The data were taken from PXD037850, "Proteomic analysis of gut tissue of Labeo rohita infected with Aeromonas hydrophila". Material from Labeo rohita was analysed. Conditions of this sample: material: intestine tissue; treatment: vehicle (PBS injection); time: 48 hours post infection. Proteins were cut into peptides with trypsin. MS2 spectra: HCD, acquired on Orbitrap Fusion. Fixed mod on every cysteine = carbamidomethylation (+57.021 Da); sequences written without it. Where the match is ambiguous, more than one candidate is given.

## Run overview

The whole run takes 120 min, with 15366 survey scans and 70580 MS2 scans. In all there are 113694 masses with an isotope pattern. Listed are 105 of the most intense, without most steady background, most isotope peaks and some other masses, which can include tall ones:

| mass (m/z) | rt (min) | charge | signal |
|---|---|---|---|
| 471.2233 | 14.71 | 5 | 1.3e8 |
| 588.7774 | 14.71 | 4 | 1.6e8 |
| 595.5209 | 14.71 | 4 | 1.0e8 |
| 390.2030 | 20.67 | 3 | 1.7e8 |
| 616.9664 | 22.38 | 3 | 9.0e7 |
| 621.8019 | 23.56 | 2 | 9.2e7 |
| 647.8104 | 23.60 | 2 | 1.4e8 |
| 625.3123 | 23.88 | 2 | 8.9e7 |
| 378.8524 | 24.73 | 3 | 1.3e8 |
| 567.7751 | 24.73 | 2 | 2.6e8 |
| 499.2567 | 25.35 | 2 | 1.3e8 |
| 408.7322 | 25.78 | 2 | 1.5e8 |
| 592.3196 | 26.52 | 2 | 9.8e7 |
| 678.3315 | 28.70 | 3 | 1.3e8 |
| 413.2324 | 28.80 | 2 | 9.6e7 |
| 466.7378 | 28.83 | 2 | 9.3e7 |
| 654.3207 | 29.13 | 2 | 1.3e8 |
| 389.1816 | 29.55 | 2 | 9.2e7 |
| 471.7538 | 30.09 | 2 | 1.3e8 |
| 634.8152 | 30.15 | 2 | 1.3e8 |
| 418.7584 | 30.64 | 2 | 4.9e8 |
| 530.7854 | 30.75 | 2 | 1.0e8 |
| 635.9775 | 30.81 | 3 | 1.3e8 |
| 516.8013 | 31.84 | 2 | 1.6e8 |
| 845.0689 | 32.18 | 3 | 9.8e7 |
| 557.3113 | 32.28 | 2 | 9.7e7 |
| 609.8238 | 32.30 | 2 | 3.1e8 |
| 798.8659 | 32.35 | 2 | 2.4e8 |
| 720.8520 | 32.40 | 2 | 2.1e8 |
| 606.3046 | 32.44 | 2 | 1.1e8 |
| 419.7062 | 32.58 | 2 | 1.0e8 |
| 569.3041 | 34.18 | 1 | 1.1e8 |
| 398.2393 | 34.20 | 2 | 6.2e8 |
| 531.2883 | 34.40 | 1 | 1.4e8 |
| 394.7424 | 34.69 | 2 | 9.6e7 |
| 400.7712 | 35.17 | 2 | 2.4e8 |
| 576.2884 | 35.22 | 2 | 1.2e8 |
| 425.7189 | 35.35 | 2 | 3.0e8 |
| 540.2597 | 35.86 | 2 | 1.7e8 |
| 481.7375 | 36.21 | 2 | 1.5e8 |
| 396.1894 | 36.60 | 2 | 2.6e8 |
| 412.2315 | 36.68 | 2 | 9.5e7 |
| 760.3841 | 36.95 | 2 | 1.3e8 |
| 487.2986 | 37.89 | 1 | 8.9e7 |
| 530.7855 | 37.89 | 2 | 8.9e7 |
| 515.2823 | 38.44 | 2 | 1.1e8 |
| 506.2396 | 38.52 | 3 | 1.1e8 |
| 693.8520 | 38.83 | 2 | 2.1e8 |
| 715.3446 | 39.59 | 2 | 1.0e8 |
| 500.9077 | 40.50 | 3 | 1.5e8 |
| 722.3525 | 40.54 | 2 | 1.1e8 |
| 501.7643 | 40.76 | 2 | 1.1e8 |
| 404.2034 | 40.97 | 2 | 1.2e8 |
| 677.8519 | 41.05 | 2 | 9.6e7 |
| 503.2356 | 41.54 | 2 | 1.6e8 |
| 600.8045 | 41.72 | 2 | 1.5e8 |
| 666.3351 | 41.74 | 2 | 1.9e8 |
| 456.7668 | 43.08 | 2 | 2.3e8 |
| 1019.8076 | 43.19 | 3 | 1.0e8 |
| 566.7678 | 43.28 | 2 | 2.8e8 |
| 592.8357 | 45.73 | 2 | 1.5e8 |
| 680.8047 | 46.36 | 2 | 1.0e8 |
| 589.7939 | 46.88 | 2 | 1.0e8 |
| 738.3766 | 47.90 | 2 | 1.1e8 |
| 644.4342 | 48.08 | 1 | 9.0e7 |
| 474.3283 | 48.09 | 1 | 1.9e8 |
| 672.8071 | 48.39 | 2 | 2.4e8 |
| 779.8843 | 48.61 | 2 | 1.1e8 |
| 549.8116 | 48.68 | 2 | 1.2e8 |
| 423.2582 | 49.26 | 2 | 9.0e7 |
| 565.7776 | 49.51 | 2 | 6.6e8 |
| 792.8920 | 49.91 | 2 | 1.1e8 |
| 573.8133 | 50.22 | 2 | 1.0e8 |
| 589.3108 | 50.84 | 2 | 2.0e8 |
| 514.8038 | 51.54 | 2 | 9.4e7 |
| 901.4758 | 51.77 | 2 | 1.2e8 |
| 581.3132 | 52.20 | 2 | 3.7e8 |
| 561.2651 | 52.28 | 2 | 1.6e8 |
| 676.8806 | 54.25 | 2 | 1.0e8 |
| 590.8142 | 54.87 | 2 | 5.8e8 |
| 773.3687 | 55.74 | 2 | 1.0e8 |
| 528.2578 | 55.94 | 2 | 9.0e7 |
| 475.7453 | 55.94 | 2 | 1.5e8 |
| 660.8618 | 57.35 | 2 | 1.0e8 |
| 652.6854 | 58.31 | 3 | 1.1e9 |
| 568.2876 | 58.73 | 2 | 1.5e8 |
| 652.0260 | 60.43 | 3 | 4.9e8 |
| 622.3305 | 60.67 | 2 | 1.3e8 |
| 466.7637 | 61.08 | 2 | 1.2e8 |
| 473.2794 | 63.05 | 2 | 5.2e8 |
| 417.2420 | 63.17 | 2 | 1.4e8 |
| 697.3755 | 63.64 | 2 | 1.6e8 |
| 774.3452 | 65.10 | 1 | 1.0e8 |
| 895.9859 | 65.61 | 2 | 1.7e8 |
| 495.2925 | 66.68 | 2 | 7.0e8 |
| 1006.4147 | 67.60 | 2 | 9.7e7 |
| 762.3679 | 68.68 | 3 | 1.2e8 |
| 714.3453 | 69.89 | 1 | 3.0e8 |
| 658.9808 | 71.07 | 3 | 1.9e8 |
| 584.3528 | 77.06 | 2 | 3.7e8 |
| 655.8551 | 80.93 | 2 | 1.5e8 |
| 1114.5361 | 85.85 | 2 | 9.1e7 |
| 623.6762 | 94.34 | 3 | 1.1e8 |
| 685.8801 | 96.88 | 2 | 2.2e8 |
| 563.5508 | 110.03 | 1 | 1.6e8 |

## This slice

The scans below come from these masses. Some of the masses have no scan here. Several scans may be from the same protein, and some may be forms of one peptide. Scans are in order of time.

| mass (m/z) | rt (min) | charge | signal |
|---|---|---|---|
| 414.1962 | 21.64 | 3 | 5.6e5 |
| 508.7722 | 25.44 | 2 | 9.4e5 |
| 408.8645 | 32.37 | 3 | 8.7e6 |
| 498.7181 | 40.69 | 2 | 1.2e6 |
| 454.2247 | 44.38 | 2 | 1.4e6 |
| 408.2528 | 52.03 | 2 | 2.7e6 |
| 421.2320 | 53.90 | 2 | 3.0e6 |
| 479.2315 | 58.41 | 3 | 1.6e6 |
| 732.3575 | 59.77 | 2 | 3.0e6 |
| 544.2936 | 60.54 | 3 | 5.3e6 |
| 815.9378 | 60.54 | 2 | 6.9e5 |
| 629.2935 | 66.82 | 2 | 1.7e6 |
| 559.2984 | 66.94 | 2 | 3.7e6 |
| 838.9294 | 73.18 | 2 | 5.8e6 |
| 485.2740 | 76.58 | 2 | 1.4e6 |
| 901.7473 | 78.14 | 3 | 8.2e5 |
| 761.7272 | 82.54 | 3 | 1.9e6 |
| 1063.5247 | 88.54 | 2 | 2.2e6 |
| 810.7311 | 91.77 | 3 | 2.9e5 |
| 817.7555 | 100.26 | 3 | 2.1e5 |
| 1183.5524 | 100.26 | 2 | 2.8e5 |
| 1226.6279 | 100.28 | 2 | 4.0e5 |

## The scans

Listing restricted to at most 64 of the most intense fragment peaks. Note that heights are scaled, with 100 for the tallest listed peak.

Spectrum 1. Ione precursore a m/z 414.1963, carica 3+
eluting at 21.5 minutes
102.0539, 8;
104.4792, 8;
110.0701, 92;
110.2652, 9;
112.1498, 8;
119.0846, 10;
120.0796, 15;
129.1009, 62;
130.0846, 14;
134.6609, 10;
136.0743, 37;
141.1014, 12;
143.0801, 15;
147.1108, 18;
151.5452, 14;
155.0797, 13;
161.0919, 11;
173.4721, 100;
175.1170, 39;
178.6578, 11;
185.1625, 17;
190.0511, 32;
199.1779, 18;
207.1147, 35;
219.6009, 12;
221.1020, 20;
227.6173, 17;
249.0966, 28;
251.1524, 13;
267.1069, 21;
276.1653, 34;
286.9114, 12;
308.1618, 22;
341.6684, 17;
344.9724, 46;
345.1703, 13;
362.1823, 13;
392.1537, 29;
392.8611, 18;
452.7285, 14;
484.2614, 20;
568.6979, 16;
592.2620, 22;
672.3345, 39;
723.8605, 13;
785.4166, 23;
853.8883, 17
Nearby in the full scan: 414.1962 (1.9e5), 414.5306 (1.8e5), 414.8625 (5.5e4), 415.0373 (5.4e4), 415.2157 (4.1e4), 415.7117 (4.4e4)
Leading candidate: [Acetyl]-M[Oxidation]EHLSTAHTR
Probability: 0.99
Protein: Serpin B6 (H4Q32_019823, A0ABQ8LG51)
Assigned peaks: 110.0701 imm H, 672.3345 y6, 175.1170 y1, 207.1147 y3(2+), 276.1653 y2, 190.0511 b1, 392.1537 b3-CH4SO, 785.4166 y7, 308.1618 y8(3+), 592.2620 b5-CH4SO, 484.2614 y4, 392.8611 precursor-CH4SO(3+), 102.0539 imm E

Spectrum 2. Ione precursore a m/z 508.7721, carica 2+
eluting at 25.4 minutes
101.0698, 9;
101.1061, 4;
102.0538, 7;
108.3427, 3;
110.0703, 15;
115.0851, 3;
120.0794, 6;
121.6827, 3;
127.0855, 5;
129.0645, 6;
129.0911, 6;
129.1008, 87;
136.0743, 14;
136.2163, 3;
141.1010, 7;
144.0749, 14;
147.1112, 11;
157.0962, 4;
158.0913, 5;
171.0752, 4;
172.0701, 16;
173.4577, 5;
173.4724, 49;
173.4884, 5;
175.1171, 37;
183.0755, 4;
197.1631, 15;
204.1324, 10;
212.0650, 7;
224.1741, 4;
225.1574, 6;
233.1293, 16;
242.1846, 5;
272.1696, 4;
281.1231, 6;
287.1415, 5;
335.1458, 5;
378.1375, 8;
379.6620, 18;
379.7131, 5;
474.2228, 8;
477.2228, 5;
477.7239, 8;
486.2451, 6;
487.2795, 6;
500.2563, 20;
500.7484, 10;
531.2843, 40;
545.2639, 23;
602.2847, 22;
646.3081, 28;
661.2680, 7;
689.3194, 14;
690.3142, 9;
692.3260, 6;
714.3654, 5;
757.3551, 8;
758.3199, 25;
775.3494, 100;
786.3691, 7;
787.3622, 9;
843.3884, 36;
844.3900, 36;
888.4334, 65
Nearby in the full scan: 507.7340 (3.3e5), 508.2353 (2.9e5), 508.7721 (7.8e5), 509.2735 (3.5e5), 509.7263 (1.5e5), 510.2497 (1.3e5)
Leading candidate: KLEDGGLER
Probability: 0.95
Protein: Epoxide hydrolase 1 (ROHU_032955, A0A498LD98)
Assigned peaks: 775.3494 y7, 888.4334 y8, 531.2843 y5, 175.1171 y1, 646.3081 y6, 758.3199 y7-NH3, 500.2563 precursor-NH3(2+), 379.6620 y7-NH3(2+), 102.0538 imm E, 225.1574 b2-NH3, 242.1846 b2, 158.0913 y1-NH3, 224.1741 b2-H2O, 101.1061 a1

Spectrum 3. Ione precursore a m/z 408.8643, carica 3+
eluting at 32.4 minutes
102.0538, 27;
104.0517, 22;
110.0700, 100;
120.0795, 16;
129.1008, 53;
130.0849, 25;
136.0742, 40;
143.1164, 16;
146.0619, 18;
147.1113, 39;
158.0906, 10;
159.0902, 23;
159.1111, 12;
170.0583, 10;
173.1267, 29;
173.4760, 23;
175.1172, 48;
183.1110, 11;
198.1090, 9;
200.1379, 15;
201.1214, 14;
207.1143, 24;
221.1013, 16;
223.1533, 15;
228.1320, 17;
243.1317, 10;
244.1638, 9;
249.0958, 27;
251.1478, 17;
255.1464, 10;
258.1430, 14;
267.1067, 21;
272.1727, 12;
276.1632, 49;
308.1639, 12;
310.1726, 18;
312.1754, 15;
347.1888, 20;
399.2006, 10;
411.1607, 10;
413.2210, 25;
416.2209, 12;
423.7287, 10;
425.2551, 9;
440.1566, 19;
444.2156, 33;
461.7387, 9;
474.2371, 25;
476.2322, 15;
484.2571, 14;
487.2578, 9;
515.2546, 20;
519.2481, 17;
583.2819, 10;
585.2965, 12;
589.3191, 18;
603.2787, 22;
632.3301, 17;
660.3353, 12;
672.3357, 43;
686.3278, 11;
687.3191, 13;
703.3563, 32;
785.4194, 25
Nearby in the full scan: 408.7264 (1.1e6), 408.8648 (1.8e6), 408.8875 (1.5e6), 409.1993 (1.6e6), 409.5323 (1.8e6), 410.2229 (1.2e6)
Relative to scan 1, this peptide measures about 16.00 Da lighter. Recurring here: scan 1's y1, y2, y3(2+), y4, y6, y7 and y8(3+).
Leading candidate: [Acetyl]-MEHLSTAHTR
Probability: 0.99
Protein: Serpin B6 (H4Q32_019823, A0ABQ8LG51)
Assigned peaks: 110.0700 imm H, 276.1632 y2, 175.1172 y1, 672.3357 y6, 102.0538 imm E, 785.4194 y7, 413.2210 y3, 207.1143 y3(2+), 104.0517 imm M, 440.1566 b3, 146.0619 a1, 484.2571 y4, 308.1639 y8(3+), 158.0906 y1-NH3, 461.7387 y8(2+), 198.1090 y3-H2O(2+)

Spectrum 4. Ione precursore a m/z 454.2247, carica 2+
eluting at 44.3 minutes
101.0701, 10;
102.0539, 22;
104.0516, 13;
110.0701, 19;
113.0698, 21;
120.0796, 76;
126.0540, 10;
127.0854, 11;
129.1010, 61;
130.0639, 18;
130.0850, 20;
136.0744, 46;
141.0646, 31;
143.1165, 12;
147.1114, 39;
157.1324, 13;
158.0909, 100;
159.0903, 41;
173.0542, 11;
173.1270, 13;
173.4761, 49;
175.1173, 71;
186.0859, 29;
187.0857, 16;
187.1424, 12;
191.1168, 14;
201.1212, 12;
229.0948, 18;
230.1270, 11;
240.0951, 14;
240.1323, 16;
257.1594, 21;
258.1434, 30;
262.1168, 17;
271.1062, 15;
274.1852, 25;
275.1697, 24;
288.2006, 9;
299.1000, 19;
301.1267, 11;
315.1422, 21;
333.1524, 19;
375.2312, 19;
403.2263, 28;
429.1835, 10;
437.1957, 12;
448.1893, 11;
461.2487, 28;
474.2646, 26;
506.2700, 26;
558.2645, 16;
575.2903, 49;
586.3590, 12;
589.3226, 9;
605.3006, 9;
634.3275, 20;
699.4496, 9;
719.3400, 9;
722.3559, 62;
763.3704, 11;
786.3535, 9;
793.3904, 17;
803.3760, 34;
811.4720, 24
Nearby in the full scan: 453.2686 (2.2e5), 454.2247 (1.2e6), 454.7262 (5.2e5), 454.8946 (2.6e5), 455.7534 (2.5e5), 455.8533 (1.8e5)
Leading candidate: NAFNWQK
Probability: 0.99
Protein: Epoxide hydrolase 1 (ROHU_032955, A0A498LD98)
Assigned peaks: 158.0909 a2, 120.0796 imm F, 722.3559 y5, 129.1010 y1-H2O, 575.2903 y4, 159.0903 imm W, 147.1114 y1, 258.1434 y2-NH3, 186.0859 b2, 461.2487 y3, 275.1697 y2, 315.1422 b3-H2O, 257.1594 y2-H2O, 130.0850 y1-NH3, 333.1524 b3, 793.3904 y6, 558.2645 y4-NH3, 429.1835 b4-H2O, 101.0701 imm Q

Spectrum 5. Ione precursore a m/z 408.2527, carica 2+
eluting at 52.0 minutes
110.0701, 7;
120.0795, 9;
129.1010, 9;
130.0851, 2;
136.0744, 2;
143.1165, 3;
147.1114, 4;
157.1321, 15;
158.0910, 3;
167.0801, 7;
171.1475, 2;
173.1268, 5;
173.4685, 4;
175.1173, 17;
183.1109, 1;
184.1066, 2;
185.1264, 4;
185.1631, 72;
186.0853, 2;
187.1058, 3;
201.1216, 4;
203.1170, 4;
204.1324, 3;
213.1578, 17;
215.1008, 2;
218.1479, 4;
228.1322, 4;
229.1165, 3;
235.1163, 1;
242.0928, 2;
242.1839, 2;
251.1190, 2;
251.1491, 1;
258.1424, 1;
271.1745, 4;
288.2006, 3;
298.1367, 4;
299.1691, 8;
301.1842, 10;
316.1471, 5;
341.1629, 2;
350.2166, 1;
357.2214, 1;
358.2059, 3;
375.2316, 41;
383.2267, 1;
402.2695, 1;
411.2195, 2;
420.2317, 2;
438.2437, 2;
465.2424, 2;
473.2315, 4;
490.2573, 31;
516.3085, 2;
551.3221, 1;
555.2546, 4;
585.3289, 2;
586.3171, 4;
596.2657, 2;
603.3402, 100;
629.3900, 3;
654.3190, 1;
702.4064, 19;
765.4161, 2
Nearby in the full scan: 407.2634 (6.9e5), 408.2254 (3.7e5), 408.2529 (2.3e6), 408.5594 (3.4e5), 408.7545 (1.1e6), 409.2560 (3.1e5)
Leading candidate: LVIDSIR
Probability: 0.98
Protein: Epoxide hydrolase 1 (ROHU_032955, A0A498LD98)
Assigned peaks: 603.3402 y5, 185.1631 a2, 375.2316 y3, 490.2573 y4, 702.4064 y6, 175.1173 y1, 213.1578 b2, 316.1471 int IDS, 173.1268 int SI-CO, 271.1745 y2-NH3, 201.1216 int SI, 298.1367 int IDS-H2O, 586.3171 y5-NH3, 473.2315 y4-NH3, 358.2059 y3-NH3, 229.1165 int ID, 158.0910 y1-NH3, 288.2006 y2, 585.3289 y5-H2O, 183.1109 int SI-H2O, 357.2214 y3-H2O
Probably mixed in: QMVVDVLHPGK (3+, m/z 408.23): 147.1114 y1, 204.1324 y2, 301.1842 y3, 438.2437 y4, 551.3221 y5, 765.4161 y7

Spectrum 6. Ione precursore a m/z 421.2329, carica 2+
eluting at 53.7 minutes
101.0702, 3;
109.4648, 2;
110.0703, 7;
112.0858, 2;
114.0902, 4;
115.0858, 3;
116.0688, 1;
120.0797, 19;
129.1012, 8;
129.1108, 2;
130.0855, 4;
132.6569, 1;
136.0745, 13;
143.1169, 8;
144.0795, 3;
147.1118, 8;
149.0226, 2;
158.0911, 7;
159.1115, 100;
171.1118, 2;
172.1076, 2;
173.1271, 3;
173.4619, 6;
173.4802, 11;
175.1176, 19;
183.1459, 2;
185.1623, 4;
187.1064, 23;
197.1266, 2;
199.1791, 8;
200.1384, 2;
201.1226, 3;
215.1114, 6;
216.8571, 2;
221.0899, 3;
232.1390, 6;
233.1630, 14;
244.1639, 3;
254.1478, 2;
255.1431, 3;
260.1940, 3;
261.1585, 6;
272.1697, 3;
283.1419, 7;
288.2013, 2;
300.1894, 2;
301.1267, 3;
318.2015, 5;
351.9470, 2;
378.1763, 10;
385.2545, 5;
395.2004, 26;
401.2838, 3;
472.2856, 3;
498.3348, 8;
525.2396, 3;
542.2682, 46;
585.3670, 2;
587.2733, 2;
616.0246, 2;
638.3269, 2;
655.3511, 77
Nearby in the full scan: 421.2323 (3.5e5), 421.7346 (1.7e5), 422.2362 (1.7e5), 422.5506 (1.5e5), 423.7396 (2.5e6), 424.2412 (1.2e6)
Leading candidate: SVLFYGR
Probability: 0.90
Protein: Serpin B6 (H4Q32_019823, A0ABQ8LG51)
Assigned peaks: 159.1115 a2, 655.3511 y5, 542.2682 y4, 395.2004 y3, 187.1064 b2, 175.1176 y1, 120.0797 imm F, 233.1630 int LF-CO, 136.0745 imm Y, 378.1763 y3-NH3, 158.0911 y1-NH3, 261.1585 int LF, 232.1390 y2, 215.1114 y2-NH3, 221.0899 int YG, 525.2396 y4-NH3, 300.1894 b3, 112.0858 imm R-NH3, 638.3269 y5-NH3, 129.1108 imm R

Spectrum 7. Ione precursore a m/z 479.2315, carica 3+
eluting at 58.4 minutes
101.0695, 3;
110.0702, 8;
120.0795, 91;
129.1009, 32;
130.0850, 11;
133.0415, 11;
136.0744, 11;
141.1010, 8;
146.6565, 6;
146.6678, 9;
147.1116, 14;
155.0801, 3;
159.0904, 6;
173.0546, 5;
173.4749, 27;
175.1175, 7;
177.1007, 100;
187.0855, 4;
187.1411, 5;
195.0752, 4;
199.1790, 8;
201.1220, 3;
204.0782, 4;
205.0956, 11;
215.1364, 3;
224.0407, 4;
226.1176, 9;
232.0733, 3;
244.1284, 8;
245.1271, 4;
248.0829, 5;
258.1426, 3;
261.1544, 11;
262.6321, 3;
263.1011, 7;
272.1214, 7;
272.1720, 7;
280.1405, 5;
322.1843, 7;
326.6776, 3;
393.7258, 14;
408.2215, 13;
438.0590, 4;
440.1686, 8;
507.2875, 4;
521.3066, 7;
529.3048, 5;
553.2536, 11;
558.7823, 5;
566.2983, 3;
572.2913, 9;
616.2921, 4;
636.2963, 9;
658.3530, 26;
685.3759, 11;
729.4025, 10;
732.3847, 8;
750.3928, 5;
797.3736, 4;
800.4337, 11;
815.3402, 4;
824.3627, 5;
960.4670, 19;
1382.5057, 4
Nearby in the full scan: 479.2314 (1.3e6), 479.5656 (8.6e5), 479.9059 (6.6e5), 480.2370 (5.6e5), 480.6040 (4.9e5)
Leading candidate: GFDGVCAAHIFNK
Probability: 0.99
Protein: Epoxide hydrolase 1 (ROHU_032955, A0A498LD98)
Assigned peaks: 177.1007 a2, 120.0795 imm F, 129.1009 y1-H2O, 658.3530 y5, 960.4670 y8, 147.1116 y1, 408.2215 y3, 205.0956 b2, 800.4337 y7, 130.0850 y1-NH3, 133.0415 imm C(cam), 261.1544 y2, 729.4025 y6, 244.1284 y2-NH3, 440.1686 int CAAH, 110.0702 imm H, 322.1843 int AHI, 272.1214 int DGV, 263.1011 int FD, 521.3066 y4, 173.0546 int DG, 280.1405 int AAH, 558.7823 y10(2+), 616.2921 y11(2+), 187.0855 b2-H2O, 204.0782 int CA-CO, 232.0733 int CA

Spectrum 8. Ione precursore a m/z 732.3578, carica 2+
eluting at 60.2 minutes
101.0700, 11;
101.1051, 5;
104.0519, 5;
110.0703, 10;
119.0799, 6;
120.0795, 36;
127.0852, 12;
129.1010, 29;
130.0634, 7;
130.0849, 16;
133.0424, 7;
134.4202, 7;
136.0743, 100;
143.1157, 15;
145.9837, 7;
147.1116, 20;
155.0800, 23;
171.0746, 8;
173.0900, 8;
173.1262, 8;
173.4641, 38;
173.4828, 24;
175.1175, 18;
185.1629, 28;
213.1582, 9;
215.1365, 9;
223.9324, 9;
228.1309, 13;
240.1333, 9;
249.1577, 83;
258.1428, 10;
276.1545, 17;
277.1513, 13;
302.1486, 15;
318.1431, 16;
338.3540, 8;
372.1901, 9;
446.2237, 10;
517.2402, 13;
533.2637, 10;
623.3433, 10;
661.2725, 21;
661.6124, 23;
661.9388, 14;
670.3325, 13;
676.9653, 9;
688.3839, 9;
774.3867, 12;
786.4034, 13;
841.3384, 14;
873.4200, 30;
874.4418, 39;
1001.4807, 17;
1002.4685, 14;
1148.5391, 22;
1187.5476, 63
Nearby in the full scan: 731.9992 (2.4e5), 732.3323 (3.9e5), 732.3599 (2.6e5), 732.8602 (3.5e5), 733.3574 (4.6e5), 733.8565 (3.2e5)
Leading candidate: LYGEQSYTFVEK
Probability: 0.99
Protein: Serpin B6 (H4Q32_019823, A0ABQ8LG51)
Assigned peaks: 136.0743 imm Y, 249.1577 a2, 1187.5476 y10, 120.0795 imm F, 873.4200 y7, 129.1010 y1-H2O, 661.2725 b6-NH3, 147.1116 y1, 276.1545 y2, 1001.4807 y8, 130.0849 y1-NH3, 786.4034 y6, 277.1513 b2, 101.0700 imm Q, 258.1428 y2-H2O, 623.3433 y5, 101.1051 imm K

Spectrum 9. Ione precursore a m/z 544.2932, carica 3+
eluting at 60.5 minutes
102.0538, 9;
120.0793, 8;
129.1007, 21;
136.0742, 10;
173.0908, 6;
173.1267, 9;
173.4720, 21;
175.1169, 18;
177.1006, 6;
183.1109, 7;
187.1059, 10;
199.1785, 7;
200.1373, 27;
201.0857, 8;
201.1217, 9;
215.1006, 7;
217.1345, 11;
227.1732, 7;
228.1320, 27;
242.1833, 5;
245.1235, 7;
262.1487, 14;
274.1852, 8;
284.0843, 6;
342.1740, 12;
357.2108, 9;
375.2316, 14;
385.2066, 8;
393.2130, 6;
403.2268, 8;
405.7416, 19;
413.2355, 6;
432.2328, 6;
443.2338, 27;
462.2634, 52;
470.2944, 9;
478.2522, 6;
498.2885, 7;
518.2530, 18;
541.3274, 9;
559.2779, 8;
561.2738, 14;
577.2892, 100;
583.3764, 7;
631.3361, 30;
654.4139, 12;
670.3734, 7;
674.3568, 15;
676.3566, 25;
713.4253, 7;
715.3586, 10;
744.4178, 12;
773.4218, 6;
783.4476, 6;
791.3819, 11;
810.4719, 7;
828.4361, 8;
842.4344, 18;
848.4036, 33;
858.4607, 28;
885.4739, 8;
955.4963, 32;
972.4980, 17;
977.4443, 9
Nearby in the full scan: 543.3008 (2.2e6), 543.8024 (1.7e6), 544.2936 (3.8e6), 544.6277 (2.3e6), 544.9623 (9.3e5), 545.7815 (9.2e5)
Leading candidate: IKDLLAEGDVDSLSR
Probability: 0.99
Protein: Serpin B6 (H4Q32_019823, A0ABQ8LG51)
Assigned peaks: 577.2892 y5, 462.2634 y4, 848.4036 y8, 955.4963 b9, 676.3566 y6, 175.1169 y1, 375.2316 y3, 262.1487 y2, 654.4139 b6, 791.3819 y7, 187.1059 int DV-CO, 977.4443 y9, 102.0538 imm E, 357.2108 b3, 470.2944 b4, 201.1217 int SL, 173.1267 int SL-CO, 201.0857 int AE, 559.2779 y5-H2O, 583.3764 b5, 245.1235 y2-NH3, 227.1732 int LL, 183.1109 int SL-H2O, 199.1785 int LL-CO, 215.1006 int DV, 478.2522 b9(2+), 173.0908 int AE-CO, 413.2355 int DLLA, 783.4476 b7, 242.1833 b2
Probably mixed in: INNLLDEVR (2+, m/z 543.30): 228.1320 b2, 274.1852 y2, 342.1740 b3, 403.2268 y3, 518.2530 y4, 631.3361 y5, 744.4178 y6, 858.4607 y7, 972.4980 y8

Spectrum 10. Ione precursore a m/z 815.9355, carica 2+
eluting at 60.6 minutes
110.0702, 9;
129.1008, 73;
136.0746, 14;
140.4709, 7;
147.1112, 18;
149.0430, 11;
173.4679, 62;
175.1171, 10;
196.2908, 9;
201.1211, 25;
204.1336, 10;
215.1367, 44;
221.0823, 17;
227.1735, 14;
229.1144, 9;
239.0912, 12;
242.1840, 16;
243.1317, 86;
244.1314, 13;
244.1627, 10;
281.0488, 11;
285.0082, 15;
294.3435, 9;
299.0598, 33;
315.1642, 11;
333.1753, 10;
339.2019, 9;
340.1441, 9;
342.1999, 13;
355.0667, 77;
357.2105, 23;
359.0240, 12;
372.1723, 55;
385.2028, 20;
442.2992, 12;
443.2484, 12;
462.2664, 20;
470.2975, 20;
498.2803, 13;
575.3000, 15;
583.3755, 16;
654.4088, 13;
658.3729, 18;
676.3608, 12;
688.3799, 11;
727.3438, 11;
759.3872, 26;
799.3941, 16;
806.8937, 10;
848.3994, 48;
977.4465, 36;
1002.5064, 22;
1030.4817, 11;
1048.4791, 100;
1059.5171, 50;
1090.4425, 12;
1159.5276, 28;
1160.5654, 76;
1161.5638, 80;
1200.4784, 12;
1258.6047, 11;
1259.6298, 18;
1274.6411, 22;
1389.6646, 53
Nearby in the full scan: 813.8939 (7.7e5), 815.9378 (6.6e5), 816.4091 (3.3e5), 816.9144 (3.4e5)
The same neutral mass as scan 9, in a different charge state and at about the same time. Recurring here: that scan's b4, b5, b6, y1, y4, y6, y8 and y9.
Leading candidate: IKDLLAEGDVDSLSR
Probability: 0.99
Protein: Serpin B6 (H4Q32_019823, A0ABQ8LG51)
Assigned peaks: 1048.4791 y10, 1161.5638 y11, 1389.6646 y13, 848.3994 y8, 977.4465 y9, 759.3872 y14(2+), 357.2105 b3, 1274.6411 y12, 462.2664 y4, 470.2975 b4, 583.3755 b5, 242.1840 b2, 342.1999 int DLL, 654.4088 b6, 442.2992 a4, 676.3608 y6, 1030.4817 y10-H2O, 175.1171 y1, 339.2019 b3-H2O
Probably mixed in: LEEVTGNAELLEEGK (2+, m/z 815.91): 147.1112 y1, 204.1336 y2, 243.1317 b2, 333.1753 y3, 372.1723 b3, 575.3000 y5, 688.3799 y6, 1002.5064 y9, 1059.5171 y10, 1160.5654 y11, 1259.6298 y12

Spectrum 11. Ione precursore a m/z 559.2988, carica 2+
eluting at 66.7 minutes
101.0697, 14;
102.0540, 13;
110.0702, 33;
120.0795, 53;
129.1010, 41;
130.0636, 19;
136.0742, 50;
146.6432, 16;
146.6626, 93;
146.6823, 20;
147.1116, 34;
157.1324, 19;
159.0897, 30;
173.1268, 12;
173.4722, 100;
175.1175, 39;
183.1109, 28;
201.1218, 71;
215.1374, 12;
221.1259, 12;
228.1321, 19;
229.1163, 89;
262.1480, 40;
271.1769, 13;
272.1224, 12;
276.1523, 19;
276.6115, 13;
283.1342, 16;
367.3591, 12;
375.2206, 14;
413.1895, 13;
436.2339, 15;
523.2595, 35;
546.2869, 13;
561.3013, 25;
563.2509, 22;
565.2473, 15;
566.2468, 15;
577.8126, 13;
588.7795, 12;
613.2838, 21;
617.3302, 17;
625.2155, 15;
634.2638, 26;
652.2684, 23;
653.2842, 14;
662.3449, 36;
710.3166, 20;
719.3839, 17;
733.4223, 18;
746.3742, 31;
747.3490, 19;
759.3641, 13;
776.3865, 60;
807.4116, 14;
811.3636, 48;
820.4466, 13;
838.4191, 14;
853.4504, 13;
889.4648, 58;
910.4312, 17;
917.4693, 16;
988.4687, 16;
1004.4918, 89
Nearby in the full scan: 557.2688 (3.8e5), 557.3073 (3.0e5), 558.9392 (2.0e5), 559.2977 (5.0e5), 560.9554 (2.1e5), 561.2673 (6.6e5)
Leading candidate: IDINTWVEK
Probability: 0.99
Protein: Serpin B6 (H4Q32_019823, A0ABQ8LG51)
Assigned peaks: 1004.4918 y8, 229.1163 b2, 201.1218 a2, 776.3865 y6, 889.4648 y7, 129.1010 y1-H2O, 662.3449 y5, 147.1116 y1, 159.0897 imm W, 561.3013 y4, 276.1523 y2, 436.2339 y7-H2O(2+), 375.2206 y3, 102.0540 imm E, 759.3641 y6-NH3

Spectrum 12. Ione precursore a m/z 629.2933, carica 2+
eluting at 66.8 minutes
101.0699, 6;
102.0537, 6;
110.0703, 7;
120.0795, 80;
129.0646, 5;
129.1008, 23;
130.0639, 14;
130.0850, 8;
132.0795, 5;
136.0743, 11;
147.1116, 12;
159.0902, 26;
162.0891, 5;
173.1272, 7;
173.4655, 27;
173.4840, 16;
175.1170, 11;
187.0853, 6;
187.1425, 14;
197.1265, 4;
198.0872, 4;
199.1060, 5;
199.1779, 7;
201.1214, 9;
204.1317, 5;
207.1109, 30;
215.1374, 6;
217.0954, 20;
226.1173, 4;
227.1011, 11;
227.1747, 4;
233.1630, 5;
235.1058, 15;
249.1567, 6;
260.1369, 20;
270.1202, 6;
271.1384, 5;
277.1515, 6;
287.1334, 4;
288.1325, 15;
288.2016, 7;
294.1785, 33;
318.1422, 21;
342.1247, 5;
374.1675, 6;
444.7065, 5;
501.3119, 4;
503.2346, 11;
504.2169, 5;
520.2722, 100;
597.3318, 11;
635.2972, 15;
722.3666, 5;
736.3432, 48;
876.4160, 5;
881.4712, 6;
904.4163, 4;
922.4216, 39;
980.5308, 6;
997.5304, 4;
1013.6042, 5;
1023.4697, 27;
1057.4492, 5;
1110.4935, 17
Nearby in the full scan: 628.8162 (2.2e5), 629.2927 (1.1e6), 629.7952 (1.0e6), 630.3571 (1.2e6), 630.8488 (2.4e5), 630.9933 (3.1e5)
Leading candidate: FSTWTDPEFK
Probability: 0.99
Protein: Epoxide hydrolase 1 (ROHU_032955, A0A498LD98)
Assigned peaks: 520.2722 y4, 120.0795 imm F, 736.3432 y6, 922.4216 y7, 294.1785 y2, 207.1109 a2, 1023.4697 y8, 159.0902 imm W, 129.1008 y1-H2O, 318.1422 b3-H2O, 260.1369 int TW-CO, 217.0954 b2-H2O, 1110.4935 y9, 235.1058 b2, 635.2972 y5, 288.1325 int TW, 147.1116 y1, 227.1011 int PE, 503.2346 y8-H2O(2+), 130.0850 y1-NH3, 374.1675 int PEF, 270.1202 int TW-H2O, 277.1515 y2-NH3, 102.0537 imm E, 199.1060 int PE-CO, 342.1247 int DPE, 504.2169 b4-H2O, 904.4163 y7-H2O

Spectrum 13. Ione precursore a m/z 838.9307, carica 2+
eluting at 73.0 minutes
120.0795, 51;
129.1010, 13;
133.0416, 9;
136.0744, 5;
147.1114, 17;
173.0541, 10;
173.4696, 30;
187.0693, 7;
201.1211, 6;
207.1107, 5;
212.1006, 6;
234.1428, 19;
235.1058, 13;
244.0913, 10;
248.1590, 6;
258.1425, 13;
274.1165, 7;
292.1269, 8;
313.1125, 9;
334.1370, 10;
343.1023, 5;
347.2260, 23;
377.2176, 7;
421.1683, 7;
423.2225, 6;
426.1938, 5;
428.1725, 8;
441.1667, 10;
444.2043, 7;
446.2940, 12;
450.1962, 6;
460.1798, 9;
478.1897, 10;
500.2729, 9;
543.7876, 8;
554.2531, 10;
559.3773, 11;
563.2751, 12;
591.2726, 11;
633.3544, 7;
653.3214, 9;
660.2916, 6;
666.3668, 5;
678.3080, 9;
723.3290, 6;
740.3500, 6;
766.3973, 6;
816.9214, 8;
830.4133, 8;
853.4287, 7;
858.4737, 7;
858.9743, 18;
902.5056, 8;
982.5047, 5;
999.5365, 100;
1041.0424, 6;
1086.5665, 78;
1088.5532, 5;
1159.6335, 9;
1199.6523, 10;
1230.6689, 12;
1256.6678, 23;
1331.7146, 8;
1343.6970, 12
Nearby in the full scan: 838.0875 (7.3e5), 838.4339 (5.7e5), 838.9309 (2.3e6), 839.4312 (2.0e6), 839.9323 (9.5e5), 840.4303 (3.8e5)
Leading candidate: ADFSGLSPNNDLVLSK
Probability: 0.99
Protein: Serpin B6 (H4Q32_019823, A0ABQ8LG51)
Assigned peaks: 999.5365 y9, 1086.5665 y10, 120.0795 imm F, 347.2260 y3, 1256.6678 y12, 234.1428 y2, 147.1114 y1, 235.1058 int FS, 258.1425 int SGL, 129.1010 y1-H2O, 1343.6970 y13, 446.2940 y4, 563.2751 a6, 591.2726 b6, 559.3773 y5, 334.1370 b3, 478.1897 b5, 441.1667 int PNND, 554.2531 int PNNDL, 1199.6523 y11, 500.2729 y9(2+), 678.3080 b7, 653.3214 int PNNDLV, 460.1798 b5-H2O, 830.4133 precursor-NH3(2+), 543.7876 y10(2+), 292.1269 int FSG, 187.0693 b2, 274.1165 int FSG-H2O, 421.1683 b4, 212.1006 int PN, 660.2916 b7-H2O, 450.1962 a5, 201.1211 int LS, 982.5047 y9-NH3, 207.1107 int FS-CO

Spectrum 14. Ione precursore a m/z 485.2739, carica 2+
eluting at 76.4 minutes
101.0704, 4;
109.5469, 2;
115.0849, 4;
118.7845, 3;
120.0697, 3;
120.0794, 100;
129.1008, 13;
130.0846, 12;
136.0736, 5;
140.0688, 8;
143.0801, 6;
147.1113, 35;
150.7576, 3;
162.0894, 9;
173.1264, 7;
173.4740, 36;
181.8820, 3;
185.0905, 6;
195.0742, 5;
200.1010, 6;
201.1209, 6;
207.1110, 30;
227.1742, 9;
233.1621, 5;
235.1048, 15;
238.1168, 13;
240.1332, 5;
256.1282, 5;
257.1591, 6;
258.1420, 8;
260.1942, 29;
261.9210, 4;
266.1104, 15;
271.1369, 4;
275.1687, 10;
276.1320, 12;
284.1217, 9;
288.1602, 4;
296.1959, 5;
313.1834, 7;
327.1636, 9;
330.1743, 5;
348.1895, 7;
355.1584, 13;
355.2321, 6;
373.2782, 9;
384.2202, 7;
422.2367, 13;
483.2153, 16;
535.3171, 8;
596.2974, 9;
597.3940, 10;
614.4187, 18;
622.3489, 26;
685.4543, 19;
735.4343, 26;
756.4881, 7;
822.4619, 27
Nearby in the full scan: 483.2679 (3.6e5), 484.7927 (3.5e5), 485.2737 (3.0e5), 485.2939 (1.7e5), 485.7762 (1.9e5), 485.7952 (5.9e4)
Leading candidate: FSLSLFQK
Probability: 0.99
Protein: Serpin B6 (H4Q32_019823, A0ABQ8LG51)
Assigned peaks: 120.0794 imm F, 147.1113 y1, 207.1110 a2, 822.4619 y7, 735.4343 y6, 622.3489 y5, 235.1048 b2, 422.2367 y3, 129.1008 y1-H2O, 276.1320 int FQ, 130.0846 y1-NH3, 275.1687 y2, 535.3171 y4, 258.1420 y2-NH3, 173.1264 int SL-CO, 348.1895 b3, 201.1209 int SL, 257.1591 y2-H2O, 330.1743 b3-H2O, 101.0704 imm Q

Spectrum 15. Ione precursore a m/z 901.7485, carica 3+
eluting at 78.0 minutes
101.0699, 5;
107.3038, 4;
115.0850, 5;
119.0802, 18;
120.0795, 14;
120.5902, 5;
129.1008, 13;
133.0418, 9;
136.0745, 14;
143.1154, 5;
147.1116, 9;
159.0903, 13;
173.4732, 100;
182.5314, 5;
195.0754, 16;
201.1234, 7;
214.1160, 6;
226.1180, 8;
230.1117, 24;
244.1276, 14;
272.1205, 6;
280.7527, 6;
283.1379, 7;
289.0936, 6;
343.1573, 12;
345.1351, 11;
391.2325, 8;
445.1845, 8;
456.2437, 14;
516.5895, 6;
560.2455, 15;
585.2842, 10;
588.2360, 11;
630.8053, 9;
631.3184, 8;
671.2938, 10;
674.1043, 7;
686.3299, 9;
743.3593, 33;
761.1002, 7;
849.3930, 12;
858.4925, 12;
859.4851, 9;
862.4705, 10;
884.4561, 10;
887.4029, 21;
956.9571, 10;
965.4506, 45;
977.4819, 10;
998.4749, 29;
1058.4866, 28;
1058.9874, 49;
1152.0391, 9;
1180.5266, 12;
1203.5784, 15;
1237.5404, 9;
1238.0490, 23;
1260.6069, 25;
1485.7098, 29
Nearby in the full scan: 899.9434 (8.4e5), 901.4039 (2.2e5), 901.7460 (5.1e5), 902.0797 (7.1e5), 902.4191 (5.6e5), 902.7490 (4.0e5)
Leading candidate: TQDGWWGVGACPQGPEDDSIRPFK
Probability: 0.99
Protein: Epoxide hydrolase 1 (ROHU_032955, A0A498LD98)
Assigned peaks: 1058.9874 y19(2+) isotope, 965.4506 y18(2+), 743.3593 y13(2+), 1485.7098 y13, 1058.4866 y19(2+), 1260.6069 y11, 230.1117 b2, 1238.0490 y22(2+) isotope, 887.4029 y16(2+), 1203.5784 y10, 120.0795 imm F, 129.1008 y1-H2O, 159.0903 imm W, 588.2360 b5, 345.1351 b3, 956.9571 y18-NH3(2+), 862.4705 y7, 977.4819 y8, 133.0418 imm C(cam), 630.8053 y11(2+), 1237.5404 y22(2+), 147.1116 y1, 686.3299 y12-NH3(2+), 391.2325 y3, 283.1379 int PQG, 214.1160 int GVG, 289.0936 int GAC, 101.0699 imm Q

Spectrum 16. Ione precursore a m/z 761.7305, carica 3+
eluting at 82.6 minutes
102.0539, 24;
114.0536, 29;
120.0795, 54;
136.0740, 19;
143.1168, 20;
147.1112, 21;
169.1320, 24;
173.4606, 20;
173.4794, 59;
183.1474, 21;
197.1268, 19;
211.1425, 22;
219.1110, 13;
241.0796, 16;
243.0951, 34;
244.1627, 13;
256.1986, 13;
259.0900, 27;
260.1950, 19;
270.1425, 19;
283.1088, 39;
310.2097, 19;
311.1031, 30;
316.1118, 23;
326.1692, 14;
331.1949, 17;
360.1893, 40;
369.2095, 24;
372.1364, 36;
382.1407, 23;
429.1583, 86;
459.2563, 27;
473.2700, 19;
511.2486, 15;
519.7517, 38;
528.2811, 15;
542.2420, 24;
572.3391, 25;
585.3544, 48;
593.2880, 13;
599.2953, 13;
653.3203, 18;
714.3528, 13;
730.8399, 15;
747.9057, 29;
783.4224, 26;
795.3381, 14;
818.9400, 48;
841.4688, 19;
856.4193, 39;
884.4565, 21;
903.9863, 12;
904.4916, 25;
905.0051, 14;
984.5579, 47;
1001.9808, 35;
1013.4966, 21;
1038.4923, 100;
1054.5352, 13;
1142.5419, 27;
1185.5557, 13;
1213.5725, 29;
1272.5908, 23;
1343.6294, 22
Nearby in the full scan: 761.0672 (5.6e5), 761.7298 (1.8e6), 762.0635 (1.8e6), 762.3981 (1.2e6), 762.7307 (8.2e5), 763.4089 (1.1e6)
Leading candidate: LPVYVPTAVASFPNEVMHSPK
Probability: 0.99
Protein: Epoxide hydrolase 1 (ROHU_032955, A0A498LD98)
Assigned peaks: 1038.4923 y9, 120.0795 imm F, 360.1893 int PVY, 856.4193 y16(2+), 519.7517 y9(2+), 459.2563 int PVYV, 572.3391 b5, 369.2095 int VPTA, 102.0539 imm E, 1272.5908 y11, 1343.6294 y12, 211.1425 b2, 147.1112 y1, 183.1474 a2, 270.1425 int PTA, 473.2700 b4, 841.4688 b8, 310.2097 b3, 136.0740 imm Y, 331.1949 y3, 1185.5557 y10, 593.2880 y10(2+), 599.2953 y5, 244.1627 y2

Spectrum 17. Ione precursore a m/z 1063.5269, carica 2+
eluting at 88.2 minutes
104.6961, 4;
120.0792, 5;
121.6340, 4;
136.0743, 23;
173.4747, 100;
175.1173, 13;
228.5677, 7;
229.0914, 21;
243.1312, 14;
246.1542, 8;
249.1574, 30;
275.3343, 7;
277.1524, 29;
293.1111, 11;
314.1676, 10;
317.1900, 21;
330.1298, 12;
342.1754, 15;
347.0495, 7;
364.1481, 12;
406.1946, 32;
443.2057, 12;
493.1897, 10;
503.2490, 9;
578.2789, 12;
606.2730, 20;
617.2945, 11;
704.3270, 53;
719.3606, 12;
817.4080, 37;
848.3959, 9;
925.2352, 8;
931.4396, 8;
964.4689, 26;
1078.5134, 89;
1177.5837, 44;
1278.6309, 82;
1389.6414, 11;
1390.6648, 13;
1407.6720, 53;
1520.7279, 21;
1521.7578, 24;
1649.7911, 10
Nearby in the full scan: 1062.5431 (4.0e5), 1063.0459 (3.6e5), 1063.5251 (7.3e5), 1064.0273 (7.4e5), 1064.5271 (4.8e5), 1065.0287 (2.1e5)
Leading candidate: LYEAELETVNFISNADAAR
Probability: 0.99
Protein: Serpin B6 (H4Q32_019823, A0ABQ8LG51)
Assigned peaks: 1078.5134 y10, 1278.6309 y12, 704.3270 y7, 1407.6720 y13, 1177.5837 y11, 817.4080 y8, 406.1946 b3, 249.1574 a2, 277.1524 b2, 964.4689 y9, 136.0743 imm Y, 317.1900 y3, 606.2730 b5, 243.1312 int EL, 175.1173 y1, 364.1481 int YEA, 719.3606 b6, 578.2789 a5, 293.1111 int YE, 617.2945 y6, 493.1897 int YEAE, 1649.7911 y15, 314.1676 int AEL, 848.3959 b7, 503.2490 y5, 246.1542 y2, 931.4396 b8-H2O, 120.0792 imm F

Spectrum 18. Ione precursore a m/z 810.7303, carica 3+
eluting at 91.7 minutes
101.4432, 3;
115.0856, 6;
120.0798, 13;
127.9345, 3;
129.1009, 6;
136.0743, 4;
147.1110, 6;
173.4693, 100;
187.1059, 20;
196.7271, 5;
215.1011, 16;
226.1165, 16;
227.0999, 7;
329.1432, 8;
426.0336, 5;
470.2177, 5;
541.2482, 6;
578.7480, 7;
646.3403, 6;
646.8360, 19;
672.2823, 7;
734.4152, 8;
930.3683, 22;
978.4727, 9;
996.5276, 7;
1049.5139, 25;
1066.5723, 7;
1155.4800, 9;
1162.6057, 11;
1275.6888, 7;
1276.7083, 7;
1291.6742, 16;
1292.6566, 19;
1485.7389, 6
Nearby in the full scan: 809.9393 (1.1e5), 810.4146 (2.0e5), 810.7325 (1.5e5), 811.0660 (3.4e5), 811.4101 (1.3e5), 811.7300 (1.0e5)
Leading candidate: GGHFAAMEEPQLLAEDVQNFVK
Probability: 0.90
Protein: Epoxide hydrolase 1 (ROHU_032955, A0A498LD98)
Assigned peaks: 1049.5139 y9, 930.3683 b9, 120.0798 imm F, 1162.6057 y10, 978.4727 y8, 1155.4800 b11, 734.4152 y6, 1275.6888 y11, 672.2823 b7, 129.1009 y1-H2O, 541.2482 b6, 147.1110 y1, 470.2177 b5

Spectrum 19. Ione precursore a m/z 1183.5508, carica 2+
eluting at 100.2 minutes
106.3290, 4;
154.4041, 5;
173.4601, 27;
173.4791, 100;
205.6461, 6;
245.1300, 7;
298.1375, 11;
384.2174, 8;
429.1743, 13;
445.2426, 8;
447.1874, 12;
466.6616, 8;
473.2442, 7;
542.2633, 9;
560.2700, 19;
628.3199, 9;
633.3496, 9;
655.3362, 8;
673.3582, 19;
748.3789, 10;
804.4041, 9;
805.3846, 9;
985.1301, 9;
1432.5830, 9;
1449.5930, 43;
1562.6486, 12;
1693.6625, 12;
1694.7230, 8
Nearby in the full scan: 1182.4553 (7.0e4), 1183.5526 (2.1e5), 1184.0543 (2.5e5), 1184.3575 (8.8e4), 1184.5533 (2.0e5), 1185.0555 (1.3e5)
Leading candidate: DLSMLIMLPNDMEDDSTGLQK
Probability: 0.90
Protein: Serpin B6 (H4Q32_019823, A0ABQ8LG51)
Assigned peaks: 1449.5930 y13, 560.2700 b5, 673.3582 b6, 429.1743 b4-H2O, 447.1874 b4, 298.1375 b3-H2O, 748.3789 y7, 804.4041 b7, 1432.5830 y13-NH3, 633.3496 y6, 542.2633 b5-H2O, 655.3362 b6-H2O, 445.2426 int LSML, 245.1300 int ML

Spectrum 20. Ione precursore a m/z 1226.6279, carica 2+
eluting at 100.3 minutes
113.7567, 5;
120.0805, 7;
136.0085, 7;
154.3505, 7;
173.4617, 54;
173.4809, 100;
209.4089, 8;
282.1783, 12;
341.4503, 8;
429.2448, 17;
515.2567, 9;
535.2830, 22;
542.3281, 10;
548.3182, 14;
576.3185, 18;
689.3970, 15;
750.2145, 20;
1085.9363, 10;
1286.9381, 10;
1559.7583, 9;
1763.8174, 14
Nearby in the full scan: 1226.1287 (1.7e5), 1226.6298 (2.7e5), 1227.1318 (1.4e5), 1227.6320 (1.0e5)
Leading candidate: FPLAFIPEMNCQILELPYAGK selected as M+1
Probability: 0.55
Protein: Serpin B6 (H4Q32_019823, A0ABQ8LG51), if the peptide is right
Assigned peaks: 535.2830 y5, 576.3185 b5, 429.2448 b4, 689.3970 b6, 120.0805 imm F

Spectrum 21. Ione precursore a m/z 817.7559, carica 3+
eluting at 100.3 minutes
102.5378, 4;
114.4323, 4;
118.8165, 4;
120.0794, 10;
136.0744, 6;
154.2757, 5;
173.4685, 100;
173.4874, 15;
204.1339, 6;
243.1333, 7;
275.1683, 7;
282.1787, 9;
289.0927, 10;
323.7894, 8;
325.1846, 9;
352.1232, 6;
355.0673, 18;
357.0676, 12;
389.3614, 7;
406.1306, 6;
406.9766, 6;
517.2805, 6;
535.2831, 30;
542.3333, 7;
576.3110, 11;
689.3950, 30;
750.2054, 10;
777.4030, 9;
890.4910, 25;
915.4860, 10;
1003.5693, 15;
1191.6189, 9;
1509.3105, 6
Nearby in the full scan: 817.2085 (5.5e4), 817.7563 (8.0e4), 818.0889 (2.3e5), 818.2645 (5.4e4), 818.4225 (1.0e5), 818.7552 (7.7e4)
Leading candidate: FPLAFIPEMNCQILELPYAGK
Probability: 0.90
Protein: Serpin B6 (H4Q32_019823, A0ABQ8LG51)
Assigned peaks: 535.2831 y5, 689.3950 b6, 890.4910 y8, 1003.5693 y9, 576.3110 b5, 915.4860 b8, 120.0794 imm F, 777.4030 y7, 282.1787 int PLA, 275.1683 y3, 204.1339 y2, 136.0744 imm Y

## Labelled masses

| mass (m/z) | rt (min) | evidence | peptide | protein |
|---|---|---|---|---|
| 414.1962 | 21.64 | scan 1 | [Acetyl]-M[Oxidation]EHLSTAHTR | Serpin B6 (A0ABQ8LG51) |
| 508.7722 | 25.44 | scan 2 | KLEDGGLER | Epoxide hydrolase 1 (A0A498LD98) |
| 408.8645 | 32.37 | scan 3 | [Acetyl]-MEHLSTAHTR | Serpin B6 (A0ABQ8LG51) |
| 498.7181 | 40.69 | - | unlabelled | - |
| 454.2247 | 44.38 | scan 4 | NAFNWQK | Epoxide hydrolase 1 (A0A498LD98) |
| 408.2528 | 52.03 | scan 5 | LVIDSIR | Epoxide hydrolase 1 (A0A498LD98) |
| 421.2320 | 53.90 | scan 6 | SVLFYGR | Serpin B6 (A0ABQ8LG51) |
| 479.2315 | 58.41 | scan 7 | GFDGVCAAHIFNK | Epoxide hydrolase 1 (A0A498LD98) |
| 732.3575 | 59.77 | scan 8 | LYGEQSYTFVEK | Serpin B6 (A0ABQ8LG51) |
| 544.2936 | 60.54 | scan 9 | IKDLLAEGDVDSLSR | Serpin B6 (A0ABQ8LG51) |
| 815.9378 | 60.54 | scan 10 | IKDLLAEGDVDSLSR | Serpin B6 (A0ABQ8LG51) |
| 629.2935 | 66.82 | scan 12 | FSTWTDPEFK | Epoxide hydrolase 1 (A0A498LD98) |
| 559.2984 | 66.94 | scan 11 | IDINTWVEK | Serpin B6 (A0ABQ8LG51) |
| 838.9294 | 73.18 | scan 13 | ADFSGLSPNNDLVLSK | Serpin B6 (A0ABQ8LG51) |
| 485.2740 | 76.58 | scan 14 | FSLSLFQK | Serpin B6 (A0ABQ8LG51) |
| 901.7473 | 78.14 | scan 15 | TQDGWWGVGACPQGPEDDSIRPFK | Epoxide hydrolase 1 (A0A498LD98) |
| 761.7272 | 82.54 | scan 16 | LPVYVPTAVASFPNEVMHSPK | Epoxide hydrolase 1 (A0A498LD98) |
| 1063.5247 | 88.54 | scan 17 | LYEAELETVNFISNADAAR | Serpin B6 (A0ABQ8LG51) |
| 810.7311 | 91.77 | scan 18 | GGHFAAMEEPQLLAEDVQNFVK | Epoxide hydrolase 1 (A0A498LD98) |
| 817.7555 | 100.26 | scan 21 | FPLAFIPEMNCQILELPYAGK | Serpin B6 (A0ABQ8LG51) |
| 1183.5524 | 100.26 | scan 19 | DLSMLIMLPNDMEDDSTGLQK | Serpin B6 (A0ABQ8LG51) |
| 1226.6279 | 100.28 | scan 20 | FPLAFIPEMNCQILELPYAGK selected as M+1 (uncertain) | Serpin B6 (A0ABQ8LG51), if the peptide is right |

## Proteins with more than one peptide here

- Scans 1, 3, 6, 8, 9, 10, 11, 13, 14, 17, 19 and 21: 10 peptides of Serpin B6 (H4Q32_019823, A0ABQ8LG51). These scans cover residues 12-29, 104-115, 123-150, 156-170, 216-257, 314-329 and 381-387 of its 391 residues. Scan 20 may belong here too.
- Scans 2, 4, 5, 7, 12, 15, 16 and 18: 8 peptides of Epoxide hydrolase 1 (ROHU_032955, A0A498LD98). These scans cover residues 21-44, 91-97, 187-199, 280-286, 320-338, 529-549 and 568-589 of its 597 residues.